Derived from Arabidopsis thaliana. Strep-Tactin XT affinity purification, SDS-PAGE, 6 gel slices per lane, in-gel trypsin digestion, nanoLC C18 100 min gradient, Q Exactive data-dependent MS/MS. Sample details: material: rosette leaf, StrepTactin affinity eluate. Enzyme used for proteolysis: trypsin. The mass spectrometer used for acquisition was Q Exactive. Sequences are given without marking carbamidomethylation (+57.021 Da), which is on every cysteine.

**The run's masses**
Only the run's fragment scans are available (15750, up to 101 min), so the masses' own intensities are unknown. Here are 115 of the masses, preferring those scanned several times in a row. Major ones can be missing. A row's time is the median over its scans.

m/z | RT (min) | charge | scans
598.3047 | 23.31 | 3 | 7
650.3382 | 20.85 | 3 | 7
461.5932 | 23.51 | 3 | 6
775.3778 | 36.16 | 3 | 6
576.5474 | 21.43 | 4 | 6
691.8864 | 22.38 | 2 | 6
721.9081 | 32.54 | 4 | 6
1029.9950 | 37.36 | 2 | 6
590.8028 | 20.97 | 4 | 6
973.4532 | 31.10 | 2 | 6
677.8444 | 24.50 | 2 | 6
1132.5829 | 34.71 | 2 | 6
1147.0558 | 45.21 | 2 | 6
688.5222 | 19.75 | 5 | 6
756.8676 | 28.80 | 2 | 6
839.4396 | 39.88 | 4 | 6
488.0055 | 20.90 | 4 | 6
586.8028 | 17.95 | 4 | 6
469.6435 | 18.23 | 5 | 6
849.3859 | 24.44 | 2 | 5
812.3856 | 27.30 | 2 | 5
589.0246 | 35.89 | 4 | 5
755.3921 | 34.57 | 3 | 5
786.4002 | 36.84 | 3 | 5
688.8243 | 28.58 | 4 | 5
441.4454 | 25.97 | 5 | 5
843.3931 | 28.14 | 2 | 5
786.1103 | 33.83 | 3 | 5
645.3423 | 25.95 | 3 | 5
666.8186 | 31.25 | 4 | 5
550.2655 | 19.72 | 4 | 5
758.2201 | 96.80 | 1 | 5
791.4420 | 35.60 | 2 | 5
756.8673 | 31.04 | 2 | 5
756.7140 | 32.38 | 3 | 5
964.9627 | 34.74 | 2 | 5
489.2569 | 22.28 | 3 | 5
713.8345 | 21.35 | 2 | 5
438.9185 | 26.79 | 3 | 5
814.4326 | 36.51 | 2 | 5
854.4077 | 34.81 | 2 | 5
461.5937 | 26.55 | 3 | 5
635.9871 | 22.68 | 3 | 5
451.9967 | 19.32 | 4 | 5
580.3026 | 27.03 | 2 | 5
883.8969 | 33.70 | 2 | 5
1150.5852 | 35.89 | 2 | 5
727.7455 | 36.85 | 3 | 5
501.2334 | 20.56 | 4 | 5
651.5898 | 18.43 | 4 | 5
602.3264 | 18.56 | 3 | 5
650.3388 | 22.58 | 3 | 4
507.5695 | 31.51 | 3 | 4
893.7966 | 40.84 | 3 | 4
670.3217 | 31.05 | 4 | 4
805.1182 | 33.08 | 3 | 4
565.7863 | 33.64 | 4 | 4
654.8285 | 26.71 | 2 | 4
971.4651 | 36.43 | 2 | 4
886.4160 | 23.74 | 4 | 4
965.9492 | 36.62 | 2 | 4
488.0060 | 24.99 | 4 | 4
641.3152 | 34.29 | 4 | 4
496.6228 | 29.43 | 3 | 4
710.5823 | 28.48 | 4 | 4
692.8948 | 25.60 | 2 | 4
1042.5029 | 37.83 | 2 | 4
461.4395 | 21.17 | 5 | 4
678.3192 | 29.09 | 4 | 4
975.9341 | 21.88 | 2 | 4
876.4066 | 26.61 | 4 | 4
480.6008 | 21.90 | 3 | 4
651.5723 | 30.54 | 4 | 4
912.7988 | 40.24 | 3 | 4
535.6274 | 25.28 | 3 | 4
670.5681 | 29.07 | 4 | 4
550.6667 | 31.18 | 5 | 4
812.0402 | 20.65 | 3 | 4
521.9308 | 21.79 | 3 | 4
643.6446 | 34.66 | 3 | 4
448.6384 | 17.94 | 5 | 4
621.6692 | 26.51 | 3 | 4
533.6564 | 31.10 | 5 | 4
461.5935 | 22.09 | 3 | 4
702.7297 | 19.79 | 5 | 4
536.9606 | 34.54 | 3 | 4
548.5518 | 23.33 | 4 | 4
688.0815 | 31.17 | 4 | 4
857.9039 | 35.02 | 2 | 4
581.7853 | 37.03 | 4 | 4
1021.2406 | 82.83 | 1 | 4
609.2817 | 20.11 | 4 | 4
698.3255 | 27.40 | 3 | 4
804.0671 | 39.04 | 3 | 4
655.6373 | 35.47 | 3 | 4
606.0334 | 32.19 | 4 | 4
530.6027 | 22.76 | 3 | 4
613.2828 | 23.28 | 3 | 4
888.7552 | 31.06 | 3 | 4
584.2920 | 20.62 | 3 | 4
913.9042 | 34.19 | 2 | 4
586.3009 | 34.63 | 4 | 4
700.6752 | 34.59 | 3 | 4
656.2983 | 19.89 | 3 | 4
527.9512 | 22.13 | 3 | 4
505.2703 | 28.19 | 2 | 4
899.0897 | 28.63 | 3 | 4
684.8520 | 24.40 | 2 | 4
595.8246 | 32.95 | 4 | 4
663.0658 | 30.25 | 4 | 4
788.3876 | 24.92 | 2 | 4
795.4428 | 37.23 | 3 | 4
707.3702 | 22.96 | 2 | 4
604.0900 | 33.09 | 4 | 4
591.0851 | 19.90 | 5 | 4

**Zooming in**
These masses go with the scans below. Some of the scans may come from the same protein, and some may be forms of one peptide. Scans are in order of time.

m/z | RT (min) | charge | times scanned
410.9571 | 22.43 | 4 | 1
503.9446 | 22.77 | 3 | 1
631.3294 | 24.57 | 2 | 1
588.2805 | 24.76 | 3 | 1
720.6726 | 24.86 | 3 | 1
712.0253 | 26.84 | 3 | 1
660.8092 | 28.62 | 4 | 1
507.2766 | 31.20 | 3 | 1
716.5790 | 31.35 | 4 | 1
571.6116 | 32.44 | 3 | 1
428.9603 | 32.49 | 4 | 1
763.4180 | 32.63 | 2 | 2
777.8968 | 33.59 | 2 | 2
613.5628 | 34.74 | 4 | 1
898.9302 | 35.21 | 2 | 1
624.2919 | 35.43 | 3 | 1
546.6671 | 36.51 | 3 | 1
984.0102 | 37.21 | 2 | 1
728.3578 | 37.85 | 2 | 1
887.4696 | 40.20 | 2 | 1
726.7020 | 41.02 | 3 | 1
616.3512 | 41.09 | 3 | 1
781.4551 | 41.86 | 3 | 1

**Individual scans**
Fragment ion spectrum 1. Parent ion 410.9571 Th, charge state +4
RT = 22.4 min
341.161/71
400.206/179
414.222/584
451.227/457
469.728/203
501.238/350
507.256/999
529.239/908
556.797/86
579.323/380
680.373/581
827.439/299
Best hit: NREEVGEFTKFER (near certain)
Source protein: Lipoxygenase 2, chloroplastic (LOX2, P38418)
Matched peaks: 414.22 [y6++], 451.23 [y3], 501.24 [a4], 507.26 [y8++], 529.24 [b4], 556.80 [y9++], 579.32 [y4], 680.37 [y5], 827.44 [y6]

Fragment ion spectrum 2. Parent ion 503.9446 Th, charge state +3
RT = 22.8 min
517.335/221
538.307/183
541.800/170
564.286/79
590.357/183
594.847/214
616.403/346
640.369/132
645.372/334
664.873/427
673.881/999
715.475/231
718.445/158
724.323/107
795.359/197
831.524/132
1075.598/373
Best hit: YGTIDELKDTVKK (near certain)
Source protein: Alpha-amylase 3, chloroplastic (AMY3, Q94A41)
Matched peaks: 538.31 [y9++], 590.36 [y5], 594.85 [y10++], 645.37 [y11++], 664.87 [y12-H2O++], 673.88 [y12++], 718.45 [y6], 831.52 [y7], 1075.60 [y9]

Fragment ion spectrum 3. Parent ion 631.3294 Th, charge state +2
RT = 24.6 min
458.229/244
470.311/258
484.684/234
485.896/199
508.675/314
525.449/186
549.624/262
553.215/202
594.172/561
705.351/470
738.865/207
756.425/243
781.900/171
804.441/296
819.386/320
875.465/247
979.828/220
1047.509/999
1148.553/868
Best hit: ITGDAVEGCVLK (very likely)
Source protein: 187-kDa microtubule-associated protein AIR9 (AIR9, F4IIU4)
Matched peaks: 458.23 [b5], 705.35 [y6], 804.44 [y7], 875.47 [y8], 1047.51 [y10], 1148.55 [y11]

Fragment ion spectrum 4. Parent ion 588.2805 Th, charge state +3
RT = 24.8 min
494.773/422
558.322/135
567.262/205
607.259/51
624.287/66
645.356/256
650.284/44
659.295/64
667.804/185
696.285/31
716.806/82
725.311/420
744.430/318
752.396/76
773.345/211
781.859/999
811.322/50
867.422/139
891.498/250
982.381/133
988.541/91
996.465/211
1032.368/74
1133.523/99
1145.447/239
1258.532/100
Best hit: SLLDSNHEDGNYISAK (near certain)
Source protein: Glutamate synthase 1 [NADH], chloroplastic (GLT1, Q9LV03)
Matched peaks: 567.26 [y10++], 624.29 [y11++], 659.30 [y12-NH3++], 667.80 [y12++], 716.81 [y13-NH3++], 725.31 [y13++], 752.40 [y7], 773.35 [b14++], 781.86 [y14++], 867.42 [y8], 996.47 [y9], 1133.52 [y10]

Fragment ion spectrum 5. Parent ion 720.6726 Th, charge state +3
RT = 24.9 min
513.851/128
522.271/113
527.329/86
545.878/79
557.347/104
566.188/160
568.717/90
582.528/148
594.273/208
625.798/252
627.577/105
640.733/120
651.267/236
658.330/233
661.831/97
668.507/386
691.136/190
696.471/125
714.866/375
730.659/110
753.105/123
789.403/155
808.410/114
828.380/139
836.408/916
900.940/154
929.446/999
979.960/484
Best hit: SNTGEGGELPSRMEPLADGSR (very likely)
Source protein: Glutamate synthase 1 [NADH], chloroplastic (GLT1, Q9LV03)
Matched peaks: 658.33 [y12++], 714.87 [y13++], 828.38 [b16++], 836.41 [y16++], 900.94 [y17++], 929.45 [y18++], 979.96 [y19++]

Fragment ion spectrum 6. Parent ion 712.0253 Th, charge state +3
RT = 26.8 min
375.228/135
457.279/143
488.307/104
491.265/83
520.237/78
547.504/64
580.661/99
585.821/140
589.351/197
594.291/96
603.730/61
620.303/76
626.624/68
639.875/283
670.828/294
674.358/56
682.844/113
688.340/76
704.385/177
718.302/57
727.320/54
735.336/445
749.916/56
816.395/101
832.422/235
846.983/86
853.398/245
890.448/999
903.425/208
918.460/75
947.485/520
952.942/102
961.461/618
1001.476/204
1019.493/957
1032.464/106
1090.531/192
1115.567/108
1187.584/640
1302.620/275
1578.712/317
Best hit: LVSQKFEDPAEGEDTLVEK (near certain)
Source protein: V-type proton ATPase catalytic subunit A (VHA-A, O23654)
Matched peaks: 375.23 [y3], 488.31 [y4], 491.27 [int. SQKF], 589.35 [y5], 594.29 [y11++], 704.39 [y6], 816.40 [y7-NH3], 890.45 [y8], 947.49 [b8], 952.94 [y17-NH3++], 961.46 [y17++], 1001.48 [y9-H2O], 1019.49 [y9], 1090.53 [y10], 1115.57 [b10], 1187.58 [y11], 1302.62 [y12], 1578.71 [y14]

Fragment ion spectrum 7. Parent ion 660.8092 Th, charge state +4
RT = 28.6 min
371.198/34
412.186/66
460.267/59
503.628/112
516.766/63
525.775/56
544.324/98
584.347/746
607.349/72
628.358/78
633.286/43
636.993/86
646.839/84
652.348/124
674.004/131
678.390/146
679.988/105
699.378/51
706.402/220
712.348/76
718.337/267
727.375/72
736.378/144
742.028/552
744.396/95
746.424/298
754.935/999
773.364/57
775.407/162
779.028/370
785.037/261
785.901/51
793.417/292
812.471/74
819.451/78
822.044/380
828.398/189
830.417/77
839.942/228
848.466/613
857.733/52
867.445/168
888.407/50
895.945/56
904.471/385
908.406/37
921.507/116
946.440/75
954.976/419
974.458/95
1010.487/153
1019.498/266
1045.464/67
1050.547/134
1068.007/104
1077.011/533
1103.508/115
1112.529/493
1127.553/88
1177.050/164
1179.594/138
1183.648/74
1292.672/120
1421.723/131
Best hit: ASEEADETEEKELEEKDAFAELK (near certain)
Source protein: Glutamate synthase 1 [NADH], chloroplastic (GLT1, Q9LV03)
Matched peaks: 516.77 [y9-H2O++], 525.78 [y9++], 607.35 [y5], 636.99 [y16+++], 646.84 [y11++], 678.39 [y6], 679.99 [y17+++], 718.34 [y18+++], 742.03 [y19+++], 775.41 [y13++], 785.04 [y20+++], 793.42 [y7], 839.94 [y14++], 895.95 [y15-NH3++], 904.47 [y8-NH3], 921.51 [y8], 954.98 [y16++], 1010.49 [y17-H2O++], 1019.50 [y17++], 1050.55 [y9], 1068.01 [y18-H2O++], 1077.01 [y18++], 1103.51 [y19-H2O++], 1112.53 [y19++], 1177.05 [y20++], 1179.59 [y10], 1292.67 [y11], 1421.72 [y12]

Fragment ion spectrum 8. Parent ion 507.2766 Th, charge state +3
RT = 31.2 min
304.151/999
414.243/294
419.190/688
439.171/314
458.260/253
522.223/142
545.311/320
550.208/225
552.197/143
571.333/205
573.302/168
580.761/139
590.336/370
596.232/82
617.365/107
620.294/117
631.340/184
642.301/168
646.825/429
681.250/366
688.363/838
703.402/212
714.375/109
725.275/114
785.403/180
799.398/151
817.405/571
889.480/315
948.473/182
Best hit: GKLQYLEGVIDER (very likely)
Source protein: Lipoxygenase 2, chloroplastic (LOX2, P38418)
Matched peaks: 419.19 [y3], 573.30 [b5-NH3], 590.34 [b5], 631.34 [y5], 688.36 [y6], 799.40 [y7-H2O], 817.41 [y7], 889.48 [b8]

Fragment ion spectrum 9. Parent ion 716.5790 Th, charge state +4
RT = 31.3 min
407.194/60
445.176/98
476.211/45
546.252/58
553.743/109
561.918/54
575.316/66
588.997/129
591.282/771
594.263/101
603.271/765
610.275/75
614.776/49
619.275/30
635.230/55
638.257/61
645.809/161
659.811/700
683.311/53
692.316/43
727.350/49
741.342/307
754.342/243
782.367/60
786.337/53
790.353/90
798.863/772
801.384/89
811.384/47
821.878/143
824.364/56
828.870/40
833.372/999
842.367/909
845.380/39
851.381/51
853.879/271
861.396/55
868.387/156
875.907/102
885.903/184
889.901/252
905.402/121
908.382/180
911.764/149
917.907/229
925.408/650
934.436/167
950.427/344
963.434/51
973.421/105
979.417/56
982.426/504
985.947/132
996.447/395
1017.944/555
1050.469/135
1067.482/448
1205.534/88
Best hit: VGGTNHSHATQDLYDSIAAGNYPEW(diox)K (very likely)
Source protein: Catalase-2 (CAT2, P25819)
Matched peaks: 445.18 [int. PEW(diox)], 476.21 [y3-H2O], 561.92 [b16+++], 591.28 [y4], 594.26 [b12-H2O++], 603.27 [b12++], 659.81 [b13++], 683.31 [y12-NH3++], 741.34 [b14++], 754.34 [y5], 790.35 [b8], 798.86 [b15++], 833.37 [b16-H2O++], 842.37 [b16++], 861.40 [b9], 868.39 [y6], 889.90 [b17-H2O++], 908.38 [y7-NH3], 925.41 [y7], 934.44 [b18++], 979.42 [y8-NH3], 996.45 [y8], 1050.47 [y9-NH3], 1067.48 [y9], 1205.53 [b12]

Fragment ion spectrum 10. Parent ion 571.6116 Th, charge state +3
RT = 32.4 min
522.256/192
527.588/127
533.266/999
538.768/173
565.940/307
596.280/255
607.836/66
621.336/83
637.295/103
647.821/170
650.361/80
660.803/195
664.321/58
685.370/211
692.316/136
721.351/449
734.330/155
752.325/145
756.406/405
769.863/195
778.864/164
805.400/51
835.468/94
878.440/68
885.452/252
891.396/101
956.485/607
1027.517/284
Best hit: DRFSWLRDDEFAR (near certain)
Source protein: Lipoxygenase 2, chloroplastic (LOX2, P38418)
Matched peaks: 533.27 [y12+++], 538.77 [b8++], 565.94 [precursor-NH3+++], 596.28 [b9++], 637.30 [y5], 647.82 [y10++], 660.80 [b10++], 664.32 [a5], 692.32 [b5], 721.35 [y11++], 734.33 [b11++], 752.33 [y6], 769.86 [b12++], 805.40 [b6], 891.40 [y7-NH3]

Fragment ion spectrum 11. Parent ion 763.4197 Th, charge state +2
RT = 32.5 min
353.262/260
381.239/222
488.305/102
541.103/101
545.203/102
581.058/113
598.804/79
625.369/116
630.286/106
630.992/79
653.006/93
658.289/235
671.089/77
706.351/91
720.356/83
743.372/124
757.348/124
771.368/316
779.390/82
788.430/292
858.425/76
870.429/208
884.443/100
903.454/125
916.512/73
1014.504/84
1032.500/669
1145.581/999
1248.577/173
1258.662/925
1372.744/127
Best hit: GPILLEDYHLVEK (near certain)
Source protein: Catalase-2 (CAT2, P25819)
Matched peaks: 488.31 [y4], 625.37 [y5], 788.43 [y6], 903.45 [y7], 1032.50 [y8], 1145.58 [y9], 1258.66 [y10]

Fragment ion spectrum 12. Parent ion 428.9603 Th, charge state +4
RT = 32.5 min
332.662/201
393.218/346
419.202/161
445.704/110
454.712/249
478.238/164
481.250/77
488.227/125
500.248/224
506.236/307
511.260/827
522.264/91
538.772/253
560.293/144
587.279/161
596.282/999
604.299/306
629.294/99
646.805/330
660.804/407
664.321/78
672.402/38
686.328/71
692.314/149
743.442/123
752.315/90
Same neutral mass as scan 10, at another charge and at about the same time. Recurring here: scan 10's b5, b8++, b9++, b10++ and y6.
Best hit: DRFSWLRDDEFAR (near certain)
Source protein: Lipoxygenase 2, chloroplastic (LOX2, P38418)
Matched peaks: 393.22 [y3], 419.20 [b3], 445.70 [y7-H2O++], 454.71 [y7++], 478.24 [a4], 481.25 [b7++], 488.23 [b4-H2O], 500.25 [int. LRDD], 506.24 [b4], 511.26 [y8++], 522.26 [y4], 538.77 [b8++], 587.28 [b9-H2O++], 596.28 [b9++], 604.30 [y9++], 660.80 [b10++], 664.32 [a5], 692.31 [b5], 752.32 [y6]

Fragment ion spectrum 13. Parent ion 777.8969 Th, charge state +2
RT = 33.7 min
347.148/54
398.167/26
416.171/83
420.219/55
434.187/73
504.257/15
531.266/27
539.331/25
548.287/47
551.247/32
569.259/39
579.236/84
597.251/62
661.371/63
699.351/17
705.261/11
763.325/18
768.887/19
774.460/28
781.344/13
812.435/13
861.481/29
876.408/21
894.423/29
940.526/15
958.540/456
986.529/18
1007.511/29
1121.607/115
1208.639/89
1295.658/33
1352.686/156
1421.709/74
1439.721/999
Best hit: LYAKGQLPDYSDGK (toss-up)
Source protein: AT4g01920/T7B11_18 (At4g01920, Q9SYI9), if the peptide is right
Matched peaks: 551.25 [y5-H2O], 569.26 [y5], 661.37 [b6], 763.33 [y7-H2O], 768.89 [precursor-H2O++], 774.46 [b7], 781.34 [y7], 876.41 [y8-H2O], 894.42 [y8], 958.54 [a9], 986.53 [b9]

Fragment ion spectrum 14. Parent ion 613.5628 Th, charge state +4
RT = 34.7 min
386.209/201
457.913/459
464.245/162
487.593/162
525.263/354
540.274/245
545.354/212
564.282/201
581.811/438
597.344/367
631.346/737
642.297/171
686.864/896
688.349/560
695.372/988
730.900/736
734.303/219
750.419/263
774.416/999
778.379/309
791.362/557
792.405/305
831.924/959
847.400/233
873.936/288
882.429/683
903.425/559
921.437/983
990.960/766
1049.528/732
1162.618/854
Best hit: LPLFGCTDSAQVLKEVEECKK (near certain)
Source protein: Ribulose bisphosphate carboxylase small subunit 1A, chloroplastic (RBCS-1A, P10795) (or a close relative)
Matched peaks: 487.59 [y12+++], 525.26 [y8++], 564.28 [y4], 581.81 [y9++], 631.35 [y10++], 686.86 [y11-NH3++], 688.35 [b6], 695.37 [y11++], 730.90 [y12++], 774.42 [y13++], 792.41 [y6], 831.92 [y14++], 873.94 [y15-NH3++], 882.43 [y15++], 903.43 [y7-H2O], 921.44 [y7], 990.96 [y17++], 1049.53 [y8], 1162.62 [y9]

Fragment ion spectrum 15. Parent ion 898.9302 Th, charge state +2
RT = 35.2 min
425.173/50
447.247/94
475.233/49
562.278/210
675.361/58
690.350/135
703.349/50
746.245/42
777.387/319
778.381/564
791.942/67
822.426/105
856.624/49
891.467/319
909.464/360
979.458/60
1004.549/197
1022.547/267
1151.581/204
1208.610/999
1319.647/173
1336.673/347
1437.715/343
Best hit: GSGSATQGEISFISWNR (near certain)
Source protein: Protein transport protein SEC31 homolog B (SEC31B, Q8L611)
Matched peaks: 475.23 [y3], 562.28 [y4], 675.36 [y5], 822.43 [y6], 909.46 [y7], 1004.55 [y8-H2O], 1022.55 [y8], 1151.58 [y9], 1208.61 [y10], 1319.65 [y11-NH3], 1336.67 [y11], 1437.72 [y12]

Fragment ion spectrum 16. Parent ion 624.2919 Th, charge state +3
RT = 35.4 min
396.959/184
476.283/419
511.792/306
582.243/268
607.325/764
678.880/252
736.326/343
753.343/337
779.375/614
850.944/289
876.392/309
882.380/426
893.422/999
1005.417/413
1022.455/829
Best hit: TSEFEAAIENGDMTSLR (very likely)
Source protein: Protein transport protein SEC31 homolog B (SEC31B, Q8L611)
Matched peaks: 476.28 [y4], 607.33 [y5], 736.33 [b7], 779.38 [y7], 876.39 [y8-NH3], 893.42 [y8], 1005.42 [y9-NH3], 1022.46 [y9]

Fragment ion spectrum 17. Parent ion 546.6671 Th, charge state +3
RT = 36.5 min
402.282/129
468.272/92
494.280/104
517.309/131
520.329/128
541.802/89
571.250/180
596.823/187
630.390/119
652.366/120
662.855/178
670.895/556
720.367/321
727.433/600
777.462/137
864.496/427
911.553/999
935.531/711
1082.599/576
Best hit: not identified

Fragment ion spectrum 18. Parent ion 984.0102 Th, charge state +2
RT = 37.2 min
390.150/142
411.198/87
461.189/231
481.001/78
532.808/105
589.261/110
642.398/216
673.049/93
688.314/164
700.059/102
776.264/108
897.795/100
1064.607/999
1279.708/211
Best hit: (pyro)-QMFAQVTNPPIDPIREK (very likely)
Source protein: Glutamate synthase 1 [NADH], chloroplastic (GLT1, Q9LV03)
Matched peaks: 390.15 [b3], 461.19 [b4], 532.81 [y9++], 642.40 [y5], 688.31 [b6], 1064.61 [y9], 1279.71 [y11]

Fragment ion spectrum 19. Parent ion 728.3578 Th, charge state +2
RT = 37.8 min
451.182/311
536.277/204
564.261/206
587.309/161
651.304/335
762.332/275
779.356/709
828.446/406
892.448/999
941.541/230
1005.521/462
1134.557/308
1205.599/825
Best hit: SYAELLQDLM(ox)EK (near certain)
Source protein: Protein transport protein SEC31 homolog B (SEC31B, Q8L611)
Matched peaks: 451.18 [b4], 536.28 [y4], 564.26 [b5], 651.30 [y5], 762.33 [y6-NH3], 779.36 [y6], 828.45 [y7-CH4SO], 892.45 [y7], 1005.52 [y8], 1134.56 [y9], 1205.60 [y10]

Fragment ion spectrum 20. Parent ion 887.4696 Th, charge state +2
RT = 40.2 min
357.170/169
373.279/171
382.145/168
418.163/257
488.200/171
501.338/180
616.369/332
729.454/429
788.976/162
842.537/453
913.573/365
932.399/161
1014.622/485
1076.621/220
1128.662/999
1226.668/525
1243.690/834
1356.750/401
Best hit: ASSGDLDNTAIIDQILK (near certain)
Source protein: Organellar oligopeptidase A, chloroplastic/mitochondrial (OOP, Q94AM1) (or a close relative)
Matched peaks: 373.28 [y3], 418.16 [b5], 501.34 [y4], 616.37 [y5], 729.45 [y6], 842.54 [y7], 913.57 [y8], 932.40 [b10], 1014.62 [y9], 1128.66 [y10], 1226.67 [y11-NH3], 1243.69 [y11]

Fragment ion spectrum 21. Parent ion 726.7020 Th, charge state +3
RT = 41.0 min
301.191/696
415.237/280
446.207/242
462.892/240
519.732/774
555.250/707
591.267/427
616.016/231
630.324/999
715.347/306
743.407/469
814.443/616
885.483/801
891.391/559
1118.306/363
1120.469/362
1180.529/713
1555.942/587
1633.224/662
Best hit: M(ox)ATNLTDQFAALAALSQNPGK (very likely)
Source protein: Puromycin-sensitive aminopeptidase (MPA1, Q8H0S9)
Matched peaks: 301.19 [y3], 630.32 [y6], 743.41 [y7], 814.44 [y8], 885.48 [y9], 891.39 [b8], 1180.53 [b11]

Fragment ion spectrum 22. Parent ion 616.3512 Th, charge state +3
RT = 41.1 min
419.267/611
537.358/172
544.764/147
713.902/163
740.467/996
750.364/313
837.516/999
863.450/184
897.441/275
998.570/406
Best hit: YTDKELIFPPELLLR (very likely)
Source protein: Xanthine dehydrogenase 1 (XDH1, Q8GUQ8) (or a close relative)
Matched peaks: 419.27 [y7++], 740.47 [y6], 750.36 [b6], 837.52 [y7], 863.45 [b7]

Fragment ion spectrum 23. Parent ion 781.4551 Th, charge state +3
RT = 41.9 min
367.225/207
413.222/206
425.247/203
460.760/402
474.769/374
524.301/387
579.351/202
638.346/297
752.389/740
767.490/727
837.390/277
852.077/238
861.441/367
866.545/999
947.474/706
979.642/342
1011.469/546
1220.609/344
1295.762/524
Best hit: (pyro)-QAIVDKNPVVSSAALVSGLHLLK (very likely)
Source protein: Coatomer subunit gamma (At4g34450, Q0WW26)
Matched peaks: 474.77 [b9++], 524.30 [b10++], 638.35 [b6], 752.39 [b7], 767.49 [y7], 866.55 [y8], 979.64 [y9], 1295.76 [y13]

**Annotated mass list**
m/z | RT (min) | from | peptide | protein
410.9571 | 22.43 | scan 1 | NREEVGEFTKFER | LOX2
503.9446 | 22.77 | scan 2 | YGTIDELKDTVKK | AMY3
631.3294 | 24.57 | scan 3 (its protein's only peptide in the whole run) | ITGDAVEGCVLK | AIR9 (rests on one peptide)
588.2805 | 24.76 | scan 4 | SLLDSNHEDGNYISAK | GLT1
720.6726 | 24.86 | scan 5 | SNTGEGGELPSRMEPLADGSR | GLT1
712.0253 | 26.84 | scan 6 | LVSQKFEDPAEGEDTLVEK | VHA-A
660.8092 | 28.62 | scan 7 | ASEEADETEEKELEEKDAFAELK | GLT1
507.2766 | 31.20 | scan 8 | GKLQYLEGVIDER | LOX2
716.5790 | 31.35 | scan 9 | VGGTNHSHATQDLYDSIAAGNYPEW(diox)K | CAT2
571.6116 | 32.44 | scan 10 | DRFSWLRDDEFAR | LOX2
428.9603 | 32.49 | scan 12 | DRFSWLRDDEFAR | LOX2
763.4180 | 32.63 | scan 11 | GPILLEDYHLVEK | CAT2
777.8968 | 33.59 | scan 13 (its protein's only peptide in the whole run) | LYAKGQLPDYSDGK (uncertain) | AT4g01920/T7B11_18 (Q9SYI9), if the peptide is right (rests on one peptide)
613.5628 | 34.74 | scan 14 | LPLFGCTDSAQVLKEVEECKK | RBCS-1A (or a close relative)
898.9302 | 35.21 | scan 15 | GSGSATQGEISFISWNR | SEC31B
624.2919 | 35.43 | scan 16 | TSEFEAAIENGDMTSLR | SEC31B
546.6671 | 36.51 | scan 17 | no label | -
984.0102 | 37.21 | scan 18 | (pyro)-QMFAQVTNPPIDPIREK | GLT1
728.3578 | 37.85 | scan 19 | SYAELLQDLM(ox)EK | SEC31B
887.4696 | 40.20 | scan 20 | ASSGDLDNTAIIDQILK | OOP (or a close relative)
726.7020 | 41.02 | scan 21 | M(ox)ATNLTDQFAALAALSQNPGK | MPA1
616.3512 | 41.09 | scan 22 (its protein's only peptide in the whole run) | YTDKELIFPPELLLR | XDH1 (or a close relative) (rests on one peptide)
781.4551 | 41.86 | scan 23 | (pyro)-QAIVDKNPVVSSAALVSGLHLLK | At4g34450

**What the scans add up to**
- Scans 1, 8, 10 and 12: 3 peptides of Lipoxygenase 2, chloroplastic (LOX2, P38418). These scans cover residues 227-239, 390-402 and 845-857 of its 896 residues.
- Scans 4, 5, 7 and 18: 4 peptides of Glutamate synthase 1 [NADH], chloroplastic (GLT1, Q9LV03). These scans cover residues 644-660, 1042-1062, 1649-1671 and 1972-1987 of its 2208 residues.
- Scans 9 and 11: 2 peptides of Catalase-2 (CAT2, P25819). These scans cover residues 38-50 and 243-268 of its 492 residues.
- Scans 15, 16 and 19: 3 peptides of Protein transport protein SEC31 homolog B (SEC31B, Q8L611). These scans cover residues 166-182, 408-424 and 709-720 of its 1104 residues.